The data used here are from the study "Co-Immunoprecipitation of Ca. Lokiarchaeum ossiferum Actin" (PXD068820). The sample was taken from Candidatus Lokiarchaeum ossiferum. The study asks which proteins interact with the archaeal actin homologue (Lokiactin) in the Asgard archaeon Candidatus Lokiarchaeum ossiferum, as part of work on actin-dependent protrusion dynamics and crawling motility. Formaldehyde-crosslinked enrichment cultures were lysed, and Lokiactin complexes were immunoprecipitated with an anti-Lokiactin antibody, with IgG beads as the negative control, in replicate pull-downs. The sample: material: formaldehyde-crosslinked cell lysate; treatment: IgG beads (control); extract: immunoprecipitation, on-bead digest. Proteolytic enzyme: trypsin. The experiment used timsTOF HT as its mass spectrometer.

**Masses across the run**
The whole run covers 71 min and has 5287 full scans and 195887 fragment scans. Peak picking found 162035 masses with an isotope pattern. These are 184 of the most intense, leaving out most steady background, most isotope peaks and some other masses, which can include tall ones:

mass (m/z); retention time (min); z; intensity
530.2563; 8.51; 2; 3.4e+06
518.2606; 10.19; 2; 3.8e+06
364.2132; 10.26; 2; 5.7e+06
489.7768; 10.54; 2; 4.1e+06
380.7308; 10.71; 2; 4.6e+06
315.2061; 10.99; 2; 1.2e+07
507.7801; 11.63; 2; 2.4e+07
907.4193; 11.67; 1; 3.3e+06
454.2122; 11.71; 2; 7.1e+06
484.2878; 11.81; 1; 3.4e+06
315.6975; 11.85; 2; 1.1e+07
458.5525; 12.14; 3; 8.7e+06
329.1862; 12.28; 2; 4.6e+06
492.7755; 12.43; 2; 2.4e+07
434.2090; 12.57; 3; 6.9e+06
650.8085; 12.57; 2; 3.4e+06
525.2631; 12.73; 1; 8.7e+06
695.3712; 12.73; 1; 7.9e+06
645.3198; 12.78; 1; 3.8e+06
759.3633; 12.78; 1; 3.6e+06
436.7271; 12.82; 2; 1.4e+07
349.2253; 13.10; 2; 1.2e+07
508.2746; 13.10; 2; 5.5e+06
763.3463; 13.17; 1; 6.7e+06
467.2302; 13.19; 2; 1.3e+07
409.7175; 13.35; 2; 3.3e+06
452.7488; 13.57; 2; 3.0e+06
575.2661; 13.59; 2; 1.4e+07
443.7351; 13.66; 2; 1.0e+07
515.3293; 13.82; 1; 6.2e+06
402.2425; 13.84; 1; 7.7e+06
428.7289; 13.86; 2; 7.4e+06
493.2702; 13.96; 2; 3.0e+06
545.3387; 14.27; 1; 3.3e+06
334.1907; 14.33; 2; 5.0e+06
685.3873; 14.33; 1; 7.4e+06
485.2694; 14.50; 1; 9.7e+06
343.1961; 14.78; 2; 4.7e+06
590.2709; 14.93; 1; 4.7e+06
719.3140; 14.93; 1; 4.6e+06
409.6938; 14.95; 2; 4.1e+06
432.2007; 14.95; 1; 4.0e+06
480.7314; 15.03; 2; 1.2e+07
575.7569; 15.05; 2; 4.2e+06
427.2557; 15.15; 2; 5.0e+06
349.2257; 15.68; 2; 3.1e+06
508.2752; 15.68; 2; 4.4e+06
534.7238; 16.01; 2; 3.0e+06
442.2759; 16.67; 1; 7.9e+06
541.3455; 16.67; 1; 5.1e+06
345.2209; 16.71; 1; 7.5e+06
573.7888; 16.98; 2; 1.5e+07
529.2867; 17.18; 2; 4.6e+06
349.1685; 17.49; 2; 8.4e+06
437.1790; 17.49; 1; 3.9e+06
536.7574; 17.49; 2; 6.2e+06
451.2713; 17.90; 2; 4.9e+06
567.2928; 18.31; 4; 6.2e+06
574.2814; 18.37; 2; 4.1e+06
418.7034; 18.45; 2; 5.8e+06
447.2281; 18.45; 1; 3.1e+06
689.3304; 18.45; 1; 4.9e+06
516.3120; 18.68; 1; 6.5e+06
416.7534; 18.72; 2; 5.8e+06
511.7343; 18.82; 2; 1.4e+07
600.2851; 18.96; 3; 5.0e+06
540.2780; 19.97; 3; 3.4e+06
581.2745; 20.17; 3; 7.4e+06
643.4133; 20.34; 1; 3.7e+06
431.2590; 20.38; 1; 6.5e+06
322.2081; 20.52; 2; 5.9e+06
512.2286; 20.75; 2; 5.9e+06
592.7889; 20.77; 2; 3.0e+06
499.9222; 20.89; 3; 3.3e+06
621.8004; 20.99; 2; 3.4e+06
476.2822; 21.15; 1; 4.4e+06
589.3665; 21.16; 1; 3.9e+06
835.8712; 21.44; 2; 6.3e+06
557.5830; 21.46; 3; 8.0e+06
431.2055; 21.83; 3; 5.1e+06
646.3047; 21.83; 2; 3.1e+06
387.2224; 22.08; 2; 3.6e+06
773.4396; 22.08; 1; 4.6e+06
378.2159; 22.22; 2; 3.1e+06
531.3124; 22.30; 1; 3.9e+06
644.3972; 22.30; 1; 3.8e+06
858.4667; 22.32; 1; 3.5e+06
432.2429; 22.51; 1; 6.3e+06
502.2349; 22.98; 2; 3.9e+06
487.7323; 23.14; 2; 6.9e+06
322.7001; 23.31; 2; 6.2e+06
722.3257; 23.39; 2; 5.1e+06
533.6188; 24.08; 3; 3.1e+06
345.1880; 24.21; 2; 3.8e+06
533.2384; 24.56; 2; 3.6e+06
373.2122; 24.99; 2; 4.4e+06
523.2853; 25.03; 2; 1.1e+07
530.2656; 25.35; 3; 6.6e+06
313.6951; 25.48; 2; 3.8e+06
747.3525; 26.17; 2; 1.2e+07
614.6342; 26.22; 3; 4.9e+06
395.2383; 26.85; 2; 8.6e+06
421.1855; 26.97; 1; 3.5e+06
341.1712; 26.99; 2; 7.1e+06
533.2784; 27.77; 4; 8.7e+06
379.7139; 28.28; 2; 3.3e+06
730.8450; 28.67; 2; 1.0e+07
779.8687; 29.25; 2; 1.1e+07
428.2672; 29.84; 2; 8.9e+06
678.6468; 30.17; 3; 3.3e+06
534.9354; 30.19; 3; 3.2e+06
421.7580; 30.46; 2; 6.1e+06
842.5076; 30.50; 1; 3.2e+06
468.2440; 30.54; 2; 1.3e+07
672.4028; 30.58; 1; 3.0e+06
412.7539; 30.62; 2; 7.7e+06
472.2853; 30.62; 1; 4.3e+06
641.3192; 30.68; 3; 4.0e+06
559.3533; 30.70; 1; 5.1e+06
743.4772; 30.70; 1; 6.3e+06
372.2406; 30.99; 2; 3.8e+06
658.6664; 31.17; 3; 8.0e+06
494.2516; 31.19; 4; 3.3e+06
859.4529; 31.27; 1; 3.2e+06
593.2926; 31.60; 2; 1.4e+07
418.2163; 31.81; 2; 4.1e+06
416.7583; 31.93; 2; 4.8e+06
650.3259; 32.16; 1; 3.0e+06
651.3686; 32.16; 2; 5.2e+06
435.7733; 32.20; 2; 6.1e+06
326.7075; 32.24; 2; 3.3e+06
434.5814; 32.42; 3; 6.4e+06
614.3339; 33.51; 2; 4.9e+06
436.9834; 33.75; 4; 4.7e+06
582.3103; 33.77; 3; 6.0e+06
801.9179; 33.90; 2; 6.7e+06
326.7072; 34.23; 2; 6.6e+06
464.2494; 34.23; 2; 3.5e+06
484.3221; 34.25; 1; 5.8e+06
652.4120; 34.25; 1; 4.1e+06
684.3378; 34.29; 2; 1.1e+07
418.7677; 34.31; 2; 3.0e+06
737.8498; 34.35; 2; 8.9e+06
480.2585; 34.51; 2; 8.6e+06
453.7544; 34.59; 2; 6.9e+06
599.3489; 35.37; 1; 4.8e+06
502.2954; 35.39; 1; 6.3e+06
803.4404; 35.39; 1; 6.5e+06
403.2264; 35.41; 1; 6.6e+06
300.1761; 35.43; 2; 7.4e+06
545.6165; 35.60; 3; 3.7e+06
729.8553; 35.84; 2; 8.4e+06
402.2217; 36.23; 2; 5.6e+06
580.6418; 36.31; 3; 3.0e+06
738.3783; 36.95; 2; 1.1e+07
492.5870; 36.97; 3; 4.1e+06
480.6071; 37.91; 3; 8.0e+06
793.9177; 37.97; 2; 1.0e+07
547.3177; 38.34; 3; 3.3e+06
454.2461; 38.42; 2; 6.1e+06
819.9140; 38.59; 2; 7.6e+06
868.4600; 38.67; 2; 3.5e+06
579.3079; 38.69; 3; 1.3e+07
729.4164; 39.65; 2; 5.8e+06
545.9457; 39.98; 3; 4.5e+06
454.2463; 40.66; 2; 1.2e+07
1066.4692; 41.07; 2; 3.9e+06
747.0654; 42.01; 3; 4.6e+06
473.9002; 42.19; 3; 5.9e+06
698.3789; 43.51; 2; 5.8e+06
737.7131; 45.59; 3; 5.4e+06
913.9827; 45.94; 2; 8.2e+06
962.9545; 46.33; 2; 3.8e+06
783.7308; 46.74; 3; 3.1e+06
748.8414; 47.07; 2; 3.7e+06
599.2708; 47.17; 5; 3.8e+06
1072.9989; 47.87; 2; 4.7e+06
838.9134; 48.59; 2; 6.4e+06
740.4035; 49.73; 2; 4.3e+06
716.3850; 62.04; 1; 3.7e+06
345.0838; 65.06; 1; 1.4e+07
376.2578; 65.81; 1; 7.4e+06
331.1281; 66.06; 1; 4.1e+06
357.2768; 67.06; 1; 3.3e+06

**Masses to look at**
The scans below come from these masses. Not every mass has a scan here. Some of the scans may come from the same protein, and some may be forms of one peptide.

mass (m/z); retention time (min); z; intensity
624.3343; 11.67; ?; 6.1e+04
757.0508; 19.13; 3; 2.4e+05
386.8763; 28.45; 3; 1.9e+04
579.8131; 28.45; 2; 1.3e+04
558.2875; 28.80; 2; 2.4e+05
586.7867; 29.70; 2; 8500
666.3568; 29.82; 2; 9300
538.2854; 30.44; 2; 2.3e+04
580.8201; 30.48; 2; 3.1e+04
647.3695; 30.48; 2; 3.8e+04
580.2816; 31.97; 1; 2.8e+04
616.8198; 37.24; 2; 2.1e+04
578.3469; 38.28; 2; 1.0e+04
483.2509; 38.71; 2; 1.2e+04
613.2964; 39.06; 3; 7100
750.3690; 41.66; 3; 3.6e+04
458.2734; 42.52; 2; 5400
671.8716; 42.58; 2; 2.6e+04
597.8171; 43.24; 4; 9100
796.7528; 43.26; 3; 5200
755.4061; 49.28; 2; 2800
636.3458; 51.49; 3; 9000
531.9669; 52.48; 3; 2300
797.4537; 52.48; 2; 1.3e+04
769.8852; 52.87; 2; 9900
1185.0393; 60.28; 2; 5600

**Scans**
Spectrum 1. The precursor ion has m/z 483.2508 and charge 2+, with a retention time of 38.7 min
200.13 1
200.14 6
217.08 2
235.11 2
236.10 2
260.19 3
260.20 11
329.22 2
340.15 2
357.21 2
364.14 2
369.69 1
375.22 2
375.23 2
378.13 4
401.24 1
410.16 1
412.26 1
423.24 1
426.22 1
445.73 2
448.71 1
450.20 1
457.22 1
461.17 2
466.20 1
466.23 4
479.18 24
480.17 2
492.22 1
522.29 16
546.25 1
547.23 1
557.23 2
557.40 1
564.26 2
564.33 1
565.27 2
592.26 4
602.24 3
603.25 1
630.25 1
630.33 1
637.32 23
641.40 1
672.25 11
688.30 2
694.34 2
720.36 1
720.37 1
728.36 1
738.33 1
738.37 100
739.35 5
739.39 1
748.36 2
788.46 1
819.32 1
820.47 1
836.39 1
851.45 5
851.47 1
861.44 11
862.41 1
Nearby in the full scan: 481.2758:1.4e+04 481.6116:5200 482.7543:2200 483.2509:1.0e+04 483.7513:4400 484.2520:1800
Matched peaks: y2 (260.20), y3 (375.22), y4 (522.29), y5 (637.32), y6 (738.37), y6 2+ (369.69), y7 (851.45), y7 2+ (426.22), y3-H2O (357.21), y6-H2O (720.36), b6-H2O (688.30), a2 (200.14), TD internal (217.08), DFD internal (378.13), TDFD internal (479.18)
Peptide call: NITDFDIK (secure)
Source protein: Phosphoglycerate kinase (NEF87_004365, A0ABY6HXD5)

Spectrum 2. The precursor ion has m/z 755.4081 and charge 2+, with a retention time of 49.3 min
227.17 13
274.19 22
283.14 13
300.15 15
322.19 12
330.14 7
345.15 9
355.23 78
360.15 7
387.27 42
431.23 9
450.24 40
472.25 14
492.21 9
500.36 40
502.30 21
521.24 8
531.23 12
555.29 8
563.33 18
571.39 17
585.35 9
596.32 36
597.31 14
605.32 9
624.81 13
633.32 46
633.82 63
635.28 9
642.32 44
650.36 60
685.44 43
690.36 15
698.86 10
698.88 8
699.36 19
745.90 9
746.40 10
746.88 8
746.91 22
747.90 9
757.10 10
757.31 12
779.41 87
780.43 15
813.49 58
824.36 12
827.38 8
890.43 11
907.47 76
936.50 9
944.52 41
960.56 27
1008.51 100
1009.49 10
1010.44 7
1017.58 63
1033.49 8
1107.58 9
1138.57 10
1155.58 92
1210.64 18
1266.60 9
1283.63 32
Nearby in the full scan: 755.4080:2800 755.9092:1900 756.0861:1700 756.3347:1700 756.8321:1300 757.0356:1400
Matched peaks: y2 (322.19), y3 (450.24), y4 (563.33), y5 (650.36), y6 (779.41), y7 (907.47), y8 (1008.51), y9 (1155.58), y10 (1283.63), y10 2+ (642.32), y11 2+ (698.86), b2 (227.17), b3 (355.23), b4 (502.30), y7-NH3 (890.43), y9-NH3 (1138.57), y10-NH3 (1266.60), y10-H2O 2+ (633.32), y10-NH3 2+ (633.82), y11-NH3 2+ (690.36), b5-H2O (585.35), prec-H2O 2+ (746.40)
Peptide call: ILQFTQESIQFR (secure)
Source protein: CN hydrolase domain-containing protein (NEF87_002976, A0ABY6HT45)

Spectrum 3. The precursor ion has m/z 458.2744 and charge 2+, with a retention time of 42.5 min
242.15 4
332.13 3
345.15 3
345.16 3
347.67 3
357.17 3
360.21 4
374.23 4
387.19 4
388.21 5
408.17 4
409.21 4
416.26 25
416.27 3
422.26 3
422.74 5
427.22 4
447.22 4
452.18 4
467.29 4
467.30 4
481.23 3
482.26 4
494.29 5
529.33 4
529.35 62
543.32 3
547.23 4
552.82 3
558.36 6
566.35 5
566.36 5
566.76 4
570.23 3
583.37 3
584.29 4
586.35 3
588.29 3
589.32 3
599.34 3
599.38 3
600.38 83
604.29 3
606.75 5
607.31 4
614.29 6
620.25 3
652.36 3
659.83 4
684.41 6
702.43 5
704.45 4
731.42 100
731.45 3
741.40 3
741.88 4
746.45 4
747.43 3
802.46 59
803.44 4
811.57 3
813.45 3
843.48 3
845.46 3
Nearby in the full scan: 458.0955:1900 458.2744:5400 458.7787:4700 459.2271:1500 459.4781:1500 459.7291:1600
Matched peaks: y4 (416.26), y5 (529.35), y6 (600.38), y7 (731.42), y8 (802.46), b7 (684.41)
Peptide call: IAMAIALGR (secure)
Source protein: CN hydrolase domain-containing protein (NEF87_002976, A0ABY6HT45)

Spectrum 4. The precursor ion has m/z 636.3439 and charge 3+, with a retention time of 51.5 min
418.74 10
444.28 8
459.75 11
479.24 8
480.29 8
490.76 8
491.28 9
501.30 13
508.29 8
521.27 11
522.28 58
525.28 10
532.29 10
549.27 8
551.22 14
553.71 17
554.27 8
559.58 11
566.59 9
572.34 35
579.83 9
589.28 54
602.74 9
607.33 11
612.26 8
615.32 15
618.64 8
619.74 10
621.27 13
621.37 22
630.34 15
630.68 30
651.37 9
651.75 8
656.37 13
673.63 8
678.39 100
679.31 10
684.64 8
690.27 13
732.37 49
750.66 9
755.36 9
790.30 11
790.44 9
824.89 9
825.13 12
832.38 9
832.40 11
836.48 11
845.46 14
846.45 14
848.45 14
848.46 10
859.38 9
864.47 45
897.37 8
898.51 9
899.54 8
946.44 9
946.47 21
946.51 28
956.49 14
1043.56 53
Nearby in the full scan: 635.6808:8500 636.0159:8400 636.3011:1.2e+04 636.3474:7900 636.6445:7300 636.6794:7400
Matched peaks: y4 (444.28), y5 (501.30), y6 (572.34), y7 (732.37), y8 (845.46), y9 (946.51), y10 (1043.56), y10 2+ (522.28), y11 2+ (615.32), b5 (508.29), b6 (621.37), b7 (678.39), b8 (864.47), b8-H2O (846.45), a5 (480.29), a8 (836.48), prec-H2O 3+ (630.34), prec-NH3 3+ (630.68)
Peptide call: AHVSLIGWPTIC[+57.0215]AGPTVK (secure)
Source protein: Phosphoglycerate kinase (NEF87_004365, A0ABY6HXD5)

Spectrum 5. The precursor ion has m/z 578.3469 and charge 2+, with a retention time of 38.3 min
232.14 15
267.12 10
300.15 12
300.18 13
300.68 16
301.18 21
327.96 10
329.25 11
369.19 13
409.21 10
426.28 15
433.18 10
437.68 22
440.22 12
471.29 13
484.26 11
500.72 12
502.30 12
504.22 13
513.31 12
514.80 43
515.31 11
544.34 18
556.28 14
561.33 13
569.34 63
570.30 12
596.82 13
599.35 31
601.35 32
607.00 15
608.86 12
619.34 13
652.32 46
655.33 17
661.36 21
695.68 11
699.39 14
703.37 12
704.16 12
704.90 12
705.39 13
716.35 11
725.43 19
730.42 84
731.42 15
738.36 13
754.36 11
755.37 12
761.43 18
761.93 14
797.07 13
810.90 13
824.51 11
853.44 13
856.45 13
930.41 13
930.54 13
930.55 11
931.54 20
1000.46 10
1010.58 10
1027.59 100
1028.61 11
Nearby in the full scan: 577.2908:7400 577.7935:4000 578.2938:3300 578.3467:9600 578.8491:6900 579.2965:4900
Matched peaks: y6 (544.34), y7 (730.42), y9 (930.54), y10 (1027.59), b4 (426.28), b6 (725.43), b7 (824.51), y10-NH3 (1010.58), prec-H2O 2+ (569.34)
Peptide call: KPSIWLVGGAK (secure)
Source protein: Phosphoglycerate kinase (NEF87_004365, A0ABY6HXD5)

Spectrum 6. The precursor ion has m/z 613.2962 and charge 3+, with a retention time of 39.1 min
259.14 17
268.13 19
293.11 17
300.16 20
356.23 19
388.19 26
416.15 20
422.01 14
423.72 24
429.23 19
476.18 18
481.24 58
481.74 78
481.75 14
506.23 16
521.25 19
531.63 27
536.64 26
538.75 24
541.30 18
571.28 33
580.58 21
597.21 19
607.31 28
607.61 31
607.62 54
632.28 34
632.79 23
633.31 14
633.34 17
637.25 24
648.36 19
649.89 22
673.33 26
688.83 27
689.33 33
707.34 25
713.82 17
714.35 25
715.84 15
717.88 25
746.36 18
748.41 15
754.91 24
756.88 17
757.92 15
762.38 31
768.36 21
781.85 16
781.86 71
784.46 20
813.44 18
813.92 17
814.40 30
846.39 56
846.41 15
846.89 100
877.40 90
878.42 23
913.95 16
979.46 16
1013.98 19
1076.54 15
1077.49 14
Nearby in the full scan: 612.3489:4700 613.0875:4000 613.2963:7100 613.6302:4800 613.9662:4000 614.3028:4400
Matched peaks: y6 2+ (423.72), y7 2+ (481.24), y8 2+ (538.75), b5 (633.34), b6 (762.38), b7 (877.40), b10 2+ (632.28), b11 2+ (688.83), b12 2+ (781.86), b13 2+ (846.39), y5-NH3 (673.33), y12-NH3 2+ (768.36), prec-NH3 3+ (607.62), b11 2+ 13C (689.33), b13 2+ 13C (846.89)
Peptide call: RESFIEDDRDLWEK (secure)
Source protein: CN hydrolase domain-containing protein (NEF87_002976, A0ABY6HT45)

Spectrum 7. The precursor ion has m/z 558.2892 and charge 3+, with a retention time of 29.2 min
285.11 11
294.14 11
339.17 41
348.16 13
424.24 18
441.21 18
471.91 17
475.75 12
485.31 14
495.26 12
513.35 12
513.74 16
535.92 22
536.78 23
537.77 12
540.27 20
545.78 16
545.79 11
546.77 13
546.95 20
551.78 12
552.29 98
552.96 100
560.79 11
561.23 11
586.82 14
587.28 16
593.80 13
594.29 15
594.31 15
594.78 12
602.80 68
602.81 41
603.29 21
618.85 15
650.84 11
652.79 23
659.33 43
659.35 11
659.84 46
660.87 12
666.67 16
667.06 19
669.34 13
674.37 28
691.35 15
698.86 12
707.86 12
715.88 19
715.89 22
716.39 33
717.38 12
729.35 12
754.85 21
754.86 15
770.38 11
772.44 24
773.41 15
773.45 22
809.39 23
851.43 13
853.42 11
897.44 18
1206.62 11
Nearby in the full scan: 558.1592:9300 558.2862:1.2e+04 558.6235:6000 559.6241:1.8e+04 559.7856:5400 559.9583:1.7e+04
Matched peaks: y8 2+ (495.26), y9 2+ (545.78), y10 2+ (602.80), y11 2+ (659.35), y12 2+ (715.89), y9-H2O 2+ (536.78), y10-H2O 2+ (593.80), y10-NH3 2+ (594.29), y11-NH3 2+ (650.84), b3-NH3 (339.17), prec-H2O 3+ (552.29), y10-H2O 2+ 13C (594.31), y12 2+ 13C (716.39)
Peptide call: QNLLNTSQDRLNEK (probable)
Source protein: CN hydrolase domain-containing protein (NEF87_002976, A0ABY6HT45)

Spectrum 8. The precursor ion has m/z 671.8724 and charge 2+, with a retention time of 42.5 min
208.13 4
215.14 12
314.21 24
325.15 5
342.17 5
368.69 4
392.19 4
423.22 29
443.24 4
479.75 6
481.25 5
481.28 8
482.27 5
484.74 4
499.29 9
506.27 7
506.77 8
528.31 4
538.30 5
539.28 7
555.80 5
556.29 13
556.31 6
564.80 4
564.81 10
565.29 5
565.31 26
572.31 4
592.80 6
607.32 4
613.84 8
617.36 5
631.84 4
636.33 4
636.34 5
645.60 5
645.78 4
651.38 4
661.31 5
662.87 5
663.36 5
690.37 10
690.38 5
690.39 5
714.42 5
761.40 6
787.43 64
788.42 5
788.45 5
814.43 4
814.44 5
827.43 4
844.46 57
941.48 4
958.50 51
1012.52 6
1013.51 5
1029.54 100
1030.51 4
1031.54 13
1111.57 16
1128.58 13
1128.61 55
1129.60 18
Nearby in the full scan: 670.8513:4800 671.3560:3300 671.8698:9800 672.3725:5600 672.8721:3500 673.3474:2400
Matched peaks: y3 (423.22), y6 (690.38), y7 (787.43), y8 (844.46), y9 (958.50), y9 2+ (479.75), y10 (1029.54), y11 (1128.61), y11 2+ (564.81), b2 (215.14), b3 (314.21), b5 (499.29), b6 (556.31), y8-NH3 (827.43), y9-NH3 (941.48), y10-NH3 (1012.52), y10-H2O 2+ (506.27), y11-NH3 (1111.57), y11-H2O 2+ (555.80), y11-NH3 2+ (556.29), b5-H2O (481.28), b5-NH3 (482.27), b6-H2O (538.30), b6-NH3 (539.28), b7-NH3 (636.34), a6 (528.31), prec-H2O 2+ (662.87), prec-NH3 2+ (663.36), y10-H2O 2+ 13C (506.77)
Peptide call: TIVANGPPGIFEK (secure)
Source protein: Phosphoglycerate kinase (NEF87_004365, A0ABY6HXD5)

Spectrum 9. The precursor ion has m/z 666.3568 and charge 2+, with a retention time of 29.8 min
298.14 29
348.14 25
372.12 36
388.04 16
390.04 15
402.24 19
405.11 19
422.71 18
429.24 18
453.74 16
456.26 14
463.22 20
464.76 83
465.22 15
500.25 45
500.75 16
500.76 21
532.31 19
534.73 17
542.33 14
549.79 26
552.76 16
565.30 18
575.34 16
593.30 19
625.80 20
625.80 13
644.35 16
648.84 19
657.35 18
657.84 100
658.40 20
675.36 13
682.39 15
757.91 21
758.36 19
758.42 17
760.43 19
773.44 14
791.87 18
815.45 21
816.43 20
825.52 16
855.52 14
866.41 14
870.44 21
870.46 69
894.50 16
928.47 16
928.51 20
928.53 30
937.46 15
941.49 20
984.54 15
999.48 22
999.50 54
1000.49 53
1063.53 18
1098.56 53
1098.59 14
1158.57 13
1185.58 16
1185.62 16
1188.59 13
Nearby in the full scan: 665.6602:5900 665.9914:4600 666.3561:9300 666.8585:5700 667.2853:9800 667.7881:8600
Matched peaks: y5 (575.34), y7 (773.44), b7 (870.44), b8 (999.50), b8 2+ (500.25), b9 (1098.56), b9 2+ (549.79), b10 (1185.58), b10 2+ (593.30), y10-NH3 (1158.57), prec-H2O 2+ (657.35), prec-NH3 2+ (657.84)
Peptide call: RLEC[+57.0215]PTLEVSK (secure)
Source protein: Phosphoglycerate kinase (NEF87_004365, A0ABY6HXD5)

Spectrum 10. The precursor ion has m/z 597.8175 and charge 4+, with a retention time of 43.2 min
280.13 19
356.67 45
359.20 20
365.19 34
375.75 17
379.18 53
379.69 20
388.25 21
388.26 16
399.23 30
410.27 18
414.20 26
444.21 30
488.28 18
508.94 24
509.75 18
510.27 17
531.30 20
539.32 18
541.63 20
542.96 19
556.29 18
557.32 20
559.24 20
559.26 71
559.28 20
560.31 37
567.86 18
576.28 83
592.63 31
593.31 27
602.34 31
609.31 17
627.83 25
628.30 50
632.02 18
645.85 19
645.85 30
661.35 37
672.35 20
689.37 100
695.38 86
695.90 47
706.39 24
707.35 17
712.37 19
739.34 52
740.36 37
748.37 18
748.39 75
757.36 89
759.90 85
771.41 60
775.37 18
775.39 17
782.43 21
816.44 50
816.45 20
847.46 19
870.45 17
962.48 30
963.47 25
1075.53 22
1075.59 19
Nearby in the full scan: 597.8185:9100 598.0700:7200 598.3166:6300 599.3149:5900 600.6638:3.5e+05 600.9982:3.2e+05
Matched peaks: y4 (388.25), y6 (560.31), y7 (661.35), y8 (748.39), y9 (847.46), y10 (962.48), y12 2+ (602.34), y13 2+ (645.85), y14 2+ (695.38), y15 2+ (759.90), y16 2+ (816.45), b3 (399.23), b4 (559.26), b4 2+ (280.13), b6 (757.36), b6 2+ (379.18), b7 (870.45), b13 2+ (771.41), b6-H2O (739.34), prec-H2O 4+ (593.31)
Peptide call: RLEC[+57.0215]PTLEVSKLDVSTGDIGAK (secure)
Source protein: Phosphoglycerate kinase (NEF87_004365, A0ABY6HXD5)

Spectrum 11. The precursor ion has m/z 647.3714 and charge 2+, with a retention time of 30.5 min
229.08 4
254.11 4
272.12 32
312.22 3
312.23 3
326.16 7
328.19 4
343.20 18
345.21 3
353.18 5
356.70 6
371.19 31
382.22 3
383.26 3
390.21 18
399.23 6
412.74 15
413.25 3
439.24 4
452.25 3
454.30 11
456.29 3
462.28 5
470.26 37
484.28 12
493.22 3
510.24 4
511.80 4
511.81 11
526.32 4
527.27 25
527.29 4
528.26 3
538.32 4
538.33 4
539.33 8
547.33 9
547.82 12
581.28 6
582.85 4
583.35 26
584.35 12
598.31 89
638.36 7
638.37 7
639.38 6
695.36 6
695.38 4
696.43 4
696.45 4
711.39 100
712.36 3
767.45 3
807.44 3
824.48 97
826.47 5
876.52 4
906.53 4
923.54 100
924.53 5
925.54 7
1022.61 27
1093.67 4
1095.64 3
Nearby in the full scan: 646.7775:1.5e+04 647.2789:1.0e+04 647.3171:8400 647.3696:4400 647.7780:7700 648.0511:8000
Matched peaks: y3 (390.21), y4 (527.27), y5 (598.31), y6 (711.39), y7 (824.48), y7 2+ (412.74), y8 (923.54), y8 2+ (462.28), y9 (1022.61), y9 2+ (511.81), y10 2+ (547.33), y11 2+ (582.85), b3 (272.12), b4 (371.19), b5 (470.26), b6 (583.35), b7 (696.43), y4-NH3 (510.24), y5-NH3 (581.28), y7-NH3 (807.44), y10-H2O 2+ (538.32), b3-H2O (254.11), b4-H2O (353.18), b5-H2O (452.25), a4 (343.20), prec-H2O 2+ (638.37), VVL internal (312.23), AVVL internal (383.26), y10 2+ 13C (547.82)
Peptide call: EAAVVLIAHQSR (secure)
Source protein: Phosphoglycerate kinase (NEF87_004365, A0ABY6HXD5)

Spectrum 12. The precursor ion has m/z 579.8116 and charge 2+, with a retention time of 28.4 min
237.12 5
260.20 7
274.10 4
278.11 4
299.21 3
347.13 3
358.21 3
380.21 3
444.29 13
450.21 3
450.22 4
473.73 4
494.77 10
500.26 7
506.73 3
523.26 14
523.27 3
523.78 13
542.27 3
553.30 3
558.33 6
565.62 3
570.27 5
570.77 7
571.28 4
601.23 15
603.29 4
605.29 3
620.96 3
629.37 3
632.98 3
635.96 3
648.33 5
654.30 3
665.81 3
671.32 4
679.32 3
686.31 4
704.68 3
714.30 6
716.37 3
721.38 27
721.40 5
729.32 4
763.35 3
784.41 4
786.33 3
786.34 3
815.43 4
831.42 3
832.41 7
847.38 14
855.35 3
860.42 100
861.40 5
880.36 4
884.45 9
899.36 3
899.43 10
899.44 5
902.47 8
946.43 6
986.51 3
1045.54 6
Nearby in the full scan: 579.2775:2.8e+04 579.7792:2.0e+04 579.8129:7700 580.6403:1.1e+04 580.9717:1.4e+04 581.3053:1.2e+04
Matched peaks: y2 (260.20), y5 (648.33), y7 (860.42), y8 2+ (494.77), y9 (1045.54), y9 2+ (523.27), b3 (299.21), b6 (671.32), b7 (784.41), b8 (899.43), b8 2+ (450.22), b6-NH3 (654.30), PDC[+57.0215]ID internal (601.23)
Peptide call: LGKPDC[+57.0215]IDLK (secure)
Source protein: Phosphoglycerate kinase (NEF87_004365, A0ABY6HXD5)

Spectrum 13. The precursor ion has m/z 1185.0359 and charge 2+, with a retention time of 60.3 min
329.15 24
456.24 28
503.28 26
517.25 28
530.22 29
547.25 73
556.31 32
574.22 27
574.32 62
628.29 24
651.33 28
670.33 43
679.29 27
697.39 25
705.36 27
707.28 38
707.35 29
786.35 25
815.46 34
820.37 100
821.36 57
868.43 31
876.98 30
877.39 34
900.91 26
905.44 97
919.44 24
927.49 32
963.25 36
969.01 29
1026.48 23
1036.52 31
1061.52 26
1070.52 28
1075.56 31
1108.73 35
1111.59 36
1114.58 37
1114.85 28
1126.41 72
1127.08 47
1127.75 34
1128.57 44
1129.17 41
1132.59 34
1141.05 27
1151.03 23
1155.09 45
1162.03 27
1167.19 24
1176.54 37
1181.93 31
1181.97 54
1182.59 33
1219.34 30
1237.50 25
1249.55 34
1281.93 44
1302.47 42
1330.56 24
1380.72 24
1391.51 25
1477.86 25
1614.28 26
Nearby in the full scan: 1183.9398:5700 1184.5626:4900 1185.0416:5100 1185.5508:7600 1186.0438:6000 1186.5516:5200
Matched peaks: y5 (503.28), y6 (574.32), y7 (705.36), y9 (905.44), y11 (1075.56), y12 (1132.59), y22 2+ (1070.52), b5 (547.25), b6 (707.28), b7 (820.37), b8 (877.39), b12 (1237.50), y6-H2O (556.31), y21-NH3 2+ (1026.48), b5-NH3 (530.22), a6 (679.29), prec-NH3 2+ (1176.54)
Peptide call: NDAFVC[+57.0215]IGGGDMGAVAEMAGLGEK (probable)
Source protein: Phosphoglycerate kinase (NEF87_004365, A0ABY6HXD5)

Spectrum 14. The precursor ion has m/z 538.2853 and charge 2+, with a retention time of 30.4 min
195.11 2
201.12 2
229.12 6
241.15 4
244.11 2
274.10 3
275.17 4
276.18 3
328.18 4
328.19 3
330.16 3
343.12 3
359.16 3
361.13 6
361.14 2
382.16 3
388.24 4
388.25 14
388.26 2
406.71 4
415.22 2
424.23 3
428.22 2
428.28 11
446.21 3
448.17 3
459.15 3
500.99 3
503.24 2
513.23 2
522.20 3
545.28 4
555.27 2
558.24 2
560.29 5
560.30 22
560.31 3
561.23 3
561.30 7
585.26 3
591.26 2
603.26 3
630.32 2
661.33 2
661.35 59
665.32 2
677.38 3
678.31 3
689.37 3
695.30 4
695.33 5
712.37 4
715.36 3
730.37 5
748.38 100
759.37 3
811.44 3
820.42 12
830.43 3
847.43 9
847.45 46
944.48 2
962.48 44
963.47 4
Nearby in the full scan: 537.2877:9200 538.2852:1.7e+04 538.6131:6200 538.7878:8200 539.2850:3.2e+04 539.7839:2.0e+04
Against scan 10, the neutral mass is about 1312.68 Da lighter. Shared peaks include scan 10's y4, y6, y7, y8, y9 and y10.
Matched peaks: y3 (275.17), y4 (388.25), y6 (560.30), y7 (661.35), y8 (748.38), y9 (847.45), y9 2+ (424.23), y10 (962.48), b2 (229.12), b3 (328.19), b4 (415.22), y8-H2O (730.37), y9-NH3 (830.43), b6-H2O (555.27), a2 (201.12)
Peptide call: LDVSTGDIGAK (secure)
Source protein: Phosphoglycerate kinase (NEF87_004365, A0ABY6HXD5)

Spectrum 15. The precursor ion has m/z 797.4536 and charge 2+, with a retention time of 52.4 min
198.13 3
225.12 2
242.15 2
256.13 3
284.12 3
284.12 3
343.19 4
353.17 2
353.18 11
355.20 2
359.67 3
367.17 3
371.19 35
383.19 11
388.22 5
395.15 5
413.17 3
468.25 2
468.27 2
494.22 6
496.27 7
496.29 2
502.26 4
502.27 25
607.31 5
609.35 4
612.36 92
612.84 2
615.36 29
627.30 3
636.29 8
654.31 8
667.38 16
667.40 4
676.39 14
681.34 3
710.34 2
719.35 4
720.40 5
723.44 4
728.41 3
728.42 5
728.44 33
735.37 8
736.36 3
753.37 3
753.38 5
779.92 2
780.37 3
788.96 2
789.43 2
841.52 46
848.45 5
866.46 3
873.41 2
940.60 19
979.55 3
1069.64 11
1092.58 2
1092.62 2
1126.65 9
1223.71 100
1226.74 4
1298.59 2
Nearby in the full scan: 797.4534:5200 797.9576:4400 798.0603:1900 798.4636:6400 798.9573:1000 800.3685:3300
Matched peaks: y4 (502.27), y5 (615.36), y6 (728.44), y7 (841.52), y8 (940.60), y9 (1069.64), y10 (1126.65), y11 (1223.71), y11 2+ (612.36), y12 2+ (676.39), b3 (371.19), b4 (468.25), b6 (654.31), b7 (753.38), b8 (866.46), b9 (979.55), b10 (1092.62), y12-H2O 2+ (667.38), b2-H2O (225.12), b3-H2O (353.18), b6-H2O (636.29), b7-H2O (735.37), b7-NH3 (736.36), b8-H2O (848.45), a3 (343.19), LQ internal (242.15), PGE internal (284.12), PGEV internal (383.19)
Peptide call: ELQPGEVLLLNNVR (secure)
Source protein: Phosphoglycerate kinase (NEF87_004365, A0ABY6HXD5)

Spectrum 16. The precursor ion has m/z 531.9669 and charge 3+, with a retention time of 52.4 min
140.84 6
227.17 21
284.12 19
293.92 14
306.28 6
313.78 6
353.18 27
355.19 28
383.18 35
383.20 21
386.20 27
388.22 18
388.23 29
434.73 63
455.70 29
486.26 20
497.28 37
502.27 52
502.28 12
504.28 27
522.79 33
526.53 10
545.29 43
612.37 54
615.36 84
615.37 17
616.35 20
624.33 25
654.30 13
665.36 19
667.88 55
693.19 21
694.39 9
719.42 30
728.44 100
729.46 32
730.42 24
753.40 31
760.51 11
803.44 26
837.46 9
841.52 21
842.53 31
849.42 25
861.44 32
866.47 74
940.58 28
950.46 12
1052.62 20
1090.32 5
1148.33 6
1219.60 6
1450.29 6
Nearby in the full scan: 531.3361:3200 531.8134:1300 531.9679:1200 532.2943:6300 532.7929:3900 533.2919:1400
Same neutral mass as scan 15, at another charge and at about the same time. Recurring here: that scan's b6, b8, y4, y5, y6, y7, y8 and y11 2+.
Matched peaks: y3 (388.23), y4 (502.27), y5 (615.36), y6 (728.44), y7 (841.52), y8 (940.58), y11 2+ (612.37), b6 (654.30), b8 (866.47), y9-NH3 (1052.62), y12-NH3 2+ (667.88), b3-H2O (353.18)
Peptide call: ELQPGEVLLLNNVR (secure)
Source protein: Phosphoglycerate kinase (NEF87_004365, A0ABY6HXD5)

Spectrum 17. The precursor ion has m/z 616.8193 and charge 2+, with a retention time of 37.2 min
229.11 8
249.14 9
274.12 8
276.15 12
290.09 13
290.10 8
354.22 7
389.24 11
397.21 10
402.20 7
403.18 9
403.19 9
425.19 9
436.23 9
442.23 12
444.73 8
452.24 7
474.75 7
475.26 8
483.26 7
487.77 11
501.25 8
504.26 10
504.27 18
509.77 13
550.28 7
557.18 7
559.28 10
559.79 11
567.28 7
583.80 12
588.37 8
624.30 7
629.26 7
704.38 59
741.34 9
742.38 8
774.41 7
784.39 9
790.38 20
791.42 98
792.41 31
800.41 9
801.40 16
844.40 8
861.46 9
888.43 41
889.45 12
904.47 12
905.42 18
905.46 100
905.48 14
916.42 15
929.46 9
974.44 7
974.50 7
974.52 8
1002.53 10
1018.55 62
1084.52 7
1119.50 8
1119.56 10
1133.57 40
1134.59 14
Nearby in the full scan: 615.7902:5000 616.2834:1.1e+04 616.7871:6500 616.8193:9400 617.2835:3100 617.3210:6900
Matched peaks: y2 (276.15), y3 (389.24), y4 (504.27), y6 (704.38), y7 (791.42), y8 (905.46), y9 (1018.55), y9 2+ (509.77), y10 (1133.57), y10 2+ (567.28), b4 (442.23), b8 (844.40), y8-NH3 (888.43), y8-NH3 2+ (444.73), y9-NH3 2+ (501.25), INSS internal (402.20), SSID internal (403.19)
Peptide call: VDINSSIDLEK (secure)
Source protein: Phosphoglycerate kinase (NEF87_004365, A0ABY6HXD5)

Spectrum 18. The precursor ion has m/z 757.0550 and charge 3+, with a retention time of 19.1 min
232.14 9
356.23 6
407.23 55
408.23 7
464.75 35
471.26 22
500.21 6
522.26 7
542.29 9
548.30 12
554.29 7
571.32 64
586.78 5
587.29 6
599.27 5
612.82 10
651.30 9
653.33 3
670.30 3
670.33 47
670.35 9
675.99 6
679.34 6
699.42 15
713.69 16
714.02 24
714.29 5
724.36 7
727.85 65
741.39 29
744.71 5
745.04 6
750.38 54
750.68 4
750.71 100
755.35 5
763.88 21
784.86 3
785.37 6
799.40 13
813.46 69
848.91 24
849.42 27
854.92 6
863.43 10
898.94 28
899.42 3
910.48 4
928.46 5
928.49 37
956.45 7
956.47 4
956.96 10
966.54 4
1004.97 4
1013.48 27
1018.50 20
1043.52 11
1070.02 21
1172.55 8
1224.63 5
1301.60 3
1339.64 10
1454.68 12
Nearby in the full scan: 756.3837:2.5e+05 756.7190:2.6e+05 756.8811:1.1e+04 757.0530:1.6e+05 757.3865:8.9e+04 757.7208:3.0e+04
Matched peaks: none made
Peptide call: no peptide assigned

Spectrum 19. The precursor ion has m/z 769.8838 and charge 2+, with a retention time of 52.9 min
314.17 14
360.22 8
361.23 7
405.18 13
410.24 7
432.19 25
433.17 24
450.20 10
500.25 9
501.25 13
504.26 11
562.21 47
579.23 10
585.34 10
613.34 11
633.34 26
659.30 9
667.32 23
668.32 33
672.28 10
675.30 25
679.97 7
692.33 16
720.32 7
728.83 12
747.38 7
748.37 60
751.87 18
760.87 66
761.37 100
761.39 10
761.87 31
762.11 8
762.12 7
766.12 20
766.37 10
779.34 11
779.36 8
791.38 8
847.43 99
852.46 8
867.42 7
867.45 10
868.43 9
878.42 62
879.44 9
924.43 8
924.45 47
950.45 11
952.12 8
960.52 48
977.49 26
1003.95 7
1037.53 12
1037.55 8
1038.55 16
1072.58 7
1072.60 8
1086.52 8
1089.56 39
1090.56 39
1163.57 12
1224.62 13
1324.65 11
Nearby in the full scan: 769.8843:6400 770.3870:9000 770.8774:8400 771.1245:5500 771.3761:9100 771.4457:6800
Matched peaks: y4 (360.22), y7 (633.34), y8 (748.37), y9 (847.43), y10 (960.52), y11 (1089.56), b4 (450.20), b5 (579.23), b6 (692.33), b7 (791.38), b4-H2O (432.19), b4-NH3 (433.17), b5-NH3 (562.21), b6-NH3 (675.30), prec-H2O 2+ (760.87), prec-NH3 2+ (761.37), y11 13C (1090.56)
Peptide call: QSSFEIVDAMAAAAK (probable)
Source protein: Phosphoglycerate kinase (NEF87_004365, A0ABY6HXD5)

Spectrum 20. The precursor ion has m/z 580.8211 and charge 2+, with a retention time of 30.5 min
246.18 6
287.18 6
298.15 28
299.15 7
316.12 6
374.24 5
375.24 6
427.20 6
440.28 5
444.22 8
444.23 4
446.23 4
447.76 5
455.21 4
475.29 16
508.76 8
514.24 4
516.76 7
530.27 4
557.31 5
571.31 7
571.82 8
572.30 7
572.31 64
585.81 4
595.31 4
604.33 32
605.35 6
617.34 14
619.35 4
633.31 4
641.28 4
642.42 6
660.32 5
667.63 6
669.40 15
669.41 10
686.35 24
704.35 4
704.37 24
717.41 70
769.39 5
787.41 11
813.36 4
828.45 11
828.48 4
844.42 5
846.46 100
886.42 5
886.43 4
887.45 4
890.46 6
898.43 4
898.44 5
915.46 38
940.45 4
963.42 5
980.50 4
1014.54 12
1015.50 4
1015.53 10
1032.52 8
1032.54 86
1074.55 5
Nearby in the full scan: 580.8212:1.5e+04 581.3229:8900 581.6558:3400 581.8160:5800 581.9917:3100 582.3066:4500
Matched peaks: y2 (246.18), y3 (374.24), y4 (475.29), y5 (604.33), y6 (717.41), y7 (846.46), y8 (1032.54), y8 2+ (516.76), b3 (444.22), b4 (557.31), b5 (686.35), b6 (787.41), b7 (915.46), b8 (1014.54), y7-H2O (828.45), y8-NH3 (1015.50), b2-NH3 (298.15), b3-NH3 (427.20), b6-H2O (769.39), b7-NH3 (898.43), a2 (287.18), prec-H2O 2+ (571.82), prec-NH3 2+ (572.31)
Peptide call: KWEIETQVK (secure)
Source protein: Phosphoglycerate kinase (NEF87_004365, A0ABY6HXD5)

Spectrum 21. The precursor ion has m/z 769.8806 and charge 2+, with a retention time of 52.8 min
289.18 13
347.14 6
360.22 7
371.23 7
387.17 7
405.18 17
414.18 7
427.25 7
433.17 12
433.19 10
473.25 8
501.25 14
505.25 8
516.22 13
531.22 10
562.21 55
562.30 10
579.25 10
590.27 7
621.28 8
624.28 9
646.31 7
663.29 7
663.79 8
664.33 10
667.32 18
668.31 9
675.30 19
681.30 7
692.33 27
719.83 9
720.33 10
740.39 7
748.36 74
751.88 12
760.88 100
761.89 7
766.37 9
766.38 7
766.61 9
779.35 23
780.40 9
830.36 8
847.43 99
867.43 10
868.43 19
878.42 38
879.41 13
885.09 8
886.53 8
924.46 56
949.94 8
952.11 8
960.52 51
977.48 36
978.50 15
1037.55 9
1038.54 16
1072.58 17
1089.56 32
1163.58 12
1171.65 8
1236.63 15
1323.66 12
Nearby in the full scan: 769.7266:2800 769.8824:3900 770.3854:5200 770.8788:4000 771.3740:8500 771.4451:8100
The same precursor as scan 19 and at about the same time. Shared peaks include that scan's b5, b6, y4, y8, y9, y10 and y11.
Matched peaks: y3 (289.18), y4 (360.22), y6 (562.30), y8 (748.36), y9 (847.43), y10 (960.52), y11 (1089.56), y12 (1236.63), y13 (1323.66), b5 (579.25), b6 (692.33), b4-NH3 (433.17), b5-NH3 (562.21), b6-NH3 (675.30), a6 (664.33), prec-H2O 2+ (760.88)
Peptide call: QSSFEIVDAMAAAAK (secure)
Source protein: Phosphoglycerate kinase (NEF87_004365, A0ABY6HXD5)

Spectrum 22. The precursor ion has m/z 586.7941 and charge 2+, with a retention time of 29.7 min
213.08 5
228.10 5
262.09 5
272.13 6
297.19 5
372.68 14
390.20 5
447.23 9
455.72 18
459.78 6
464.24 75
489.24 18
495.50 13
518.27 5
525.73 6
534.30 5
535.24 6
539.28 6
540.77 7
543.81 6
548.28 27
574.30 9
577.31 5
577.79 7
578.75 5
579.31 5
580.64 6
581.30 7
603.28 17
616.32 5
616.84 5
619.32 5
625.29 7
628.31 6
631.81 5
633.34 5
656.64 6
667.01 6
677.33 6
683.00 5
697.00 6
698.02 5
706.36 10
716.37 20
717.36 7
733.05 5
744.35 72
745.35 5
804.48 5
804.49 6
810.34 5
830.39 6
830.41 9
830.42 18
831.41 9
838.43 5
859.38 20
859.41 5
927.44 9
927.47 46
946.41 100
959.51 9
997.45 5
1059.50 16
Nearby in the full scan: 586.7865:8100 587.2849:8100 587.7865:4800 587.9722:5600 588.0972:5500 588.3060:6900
Matched peaks: y6 (744.35), y6 2+ (372.68), y7 (859.38), y8 (946.41), y9 (1059.50), prec-H2O 2+ (577.79)
Peptide call: ILSDPEDEVR (probable)
Source protein: CN hydrolase domain-containing protein (NEF87_002976, A0ABY6HT45)

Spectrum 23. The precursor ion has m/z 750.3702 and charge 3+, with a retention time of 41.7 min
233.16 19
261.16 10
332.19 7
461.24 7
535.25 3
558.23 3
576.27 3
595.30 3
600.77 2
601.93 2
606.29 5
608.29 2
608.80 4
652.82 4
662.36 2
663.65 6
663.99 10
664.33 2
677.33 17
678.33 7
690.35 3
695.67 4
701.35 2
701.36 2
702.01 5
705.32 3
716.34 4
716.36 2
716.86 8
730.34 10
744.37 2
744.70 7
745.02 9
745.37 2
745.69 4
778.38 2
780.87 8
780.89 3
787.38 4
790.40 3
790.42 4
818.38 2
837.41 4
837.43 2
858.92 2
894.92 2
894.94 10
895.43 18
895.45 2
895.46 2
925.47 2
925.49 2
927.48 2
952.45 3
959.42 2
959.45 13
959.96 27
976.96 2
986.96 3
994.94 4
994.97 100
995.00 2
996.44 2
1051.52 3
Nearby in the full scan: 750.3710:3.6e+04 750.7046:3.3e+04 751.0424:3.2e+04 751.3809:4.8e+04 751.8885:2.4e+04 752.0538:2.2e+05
Matched peaks: y4 (535.25), y5 (606.29), y6 (677.33), y7 (790.42), y10 2+ (595.30), y12 2+ (716.36), y13 2+ (780.87), y14 2+ (837.41), y15 2+ (894.94), y16 2+ (959.45), y17 2+ (994.97), y17 3+ (663.65), y18 2+ (1051.52), y18 3+ (701.35), b2 (261.16), b3 (332.19), b4 (461.24), b5 (576.27), b7 (818.38), b10 2+ (608.80), b12 2+ (730.34), b13-NH3 2+ (778.38), a2 (233.16), a7 (790.40), prec-H2O 3+ (744.37), prec-NH3 3+ (744.70), y17 3+ 13C (663.99), y15 2+ 13C (895.43), y16 2+ 13C (959.96)
Peptide call: FIAEDLEQNRNEIAAVC[+57.0215]EK (secure)
Source protein: Phosphoglycerate kinase (NEF87_004365, A0ABY6HXD5)

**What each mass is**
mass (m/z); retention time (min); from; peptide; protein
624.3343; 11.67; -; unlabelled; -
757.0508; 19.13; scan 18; unlabelled; -
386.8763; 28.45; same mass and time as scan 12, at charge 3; LGKPDC[+57.0215]IDLK; Phosphoglycerate kinase (A0ABY6HXD5)
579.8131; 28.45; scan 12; LGKPDC[+57.0215]IDLK; Phosphoglycerate kinase (A0ABY6HXD5)
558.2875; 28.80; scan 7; QNLLNTSQDRLNEK; CN hydrolase domain-containing protein (A0ABY6HT45)
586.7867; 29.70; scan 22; ILSDPEDEVR; CN hydrolase domain-containing protein (A0ABY6HT45)
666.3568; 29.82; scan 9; RLEC[+57.0215]PTLEVSK; Phosphoglycerate kinase (A0ABY6HXD5)
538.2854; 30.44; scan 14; LDVSTGDIGAK; Phosphoglycerate kinase (A0ABY6HXD5)
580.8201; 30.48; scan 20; KWEIETQVK; Phosphoglycerate kinase (A0ABY6HXD5)
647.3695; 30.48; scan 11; EAAVVLIAHQSR; Phosphoglycerate kinase (A0ABY6HXD5)
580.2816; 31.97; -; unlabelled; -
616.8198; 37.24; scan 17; VDINSSIDLEK; Phosphoglycerate kinase (A0ABY6HXD5)
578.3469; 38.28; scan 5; KPSIWLVGGAK; Phosphoglycerate kinase (A0ABY6HXD5)
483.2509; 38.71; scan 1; NITDFDIK; Phosphoglycerate kinase (A0ABY6HXD5)
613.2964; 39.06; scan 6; RESFIEDDRDLWEK; CN hydrolase domain-containing protein (A0ABY6HT45)
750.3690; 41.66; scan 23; FIAEDLEQNRNEIAAVC[+57.0215]EK; Phosphoglycerate kinase (A0ABY6HXD5)
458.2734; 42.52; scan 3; IAMAIALGR; CN hydrolase domain-containing protein (A0ABY6HT45)
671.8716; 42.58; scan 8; TIVANGPPGIFEK; Phosphoglycerate kinase (A0ABY6HXD5)
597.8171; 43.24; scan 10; RLEC[+57.0215]PTLEVSKLDVSTGDIGAK; Phosphoglycerate kinase (A0ABY6HXD5)
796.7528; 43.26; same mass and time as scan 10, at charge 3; RLEC[+57.0215]PTLEVSKLDVSTGDIGAK; Phosphoglycerate kinase (A0ABY6HXD5)
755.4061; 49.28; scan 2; ILQFTQESIQFR; CN hydrolase domain-containing protein (A0ABY6HT45)
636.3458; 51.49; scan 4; AHVSLIGWPTIC[+57.0215]AGPTVK; Phosphoglycerate kinase (A0ABY6HXD5)
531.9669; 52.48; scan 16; ELQPGEVLLLNNVR; Phosphoglycerate kinase (A0ABY6HXD5)
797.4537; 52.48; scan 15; ELQPGEVLLLNNVR; Phosphoglycerate kinase (A0ABY6HXD5)
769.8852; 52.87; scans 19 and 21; QSSFEIVDAMAAAAK; Phosphoglycerate kinase (A0ABY6HXD5)
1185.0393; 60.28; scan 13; NDAFVC[+57.0215]IGGGDMGAVAEMAGLGEK; Phosphoglycerate kinase (A0ABY6HXD5)

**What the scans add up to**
- Scans 1, 4, 5, 8, 9, 10, 11, 12, 13, 14, 15, 16, 17, 19, 20, 21 and 23: 15 peptides of Phosphoglycerate kinase (NEF87_004365, A0ABY6HXD5). These scans cover residues 8-15, 23-33, 54-75, 106-128, 160-177, 191-201, 246-264, 283-304, 318-330 and 335-373 of its 404 residues.
- Scans 2, 3, 6, 7 and 22: 5 peptides of CN hydrolase domain-containing protein (NEF87_002976, A0ABY6HT45). These scans cover residues 106-115, 337-345, 510-523, 648-661 and 677-688 of its 907 residues.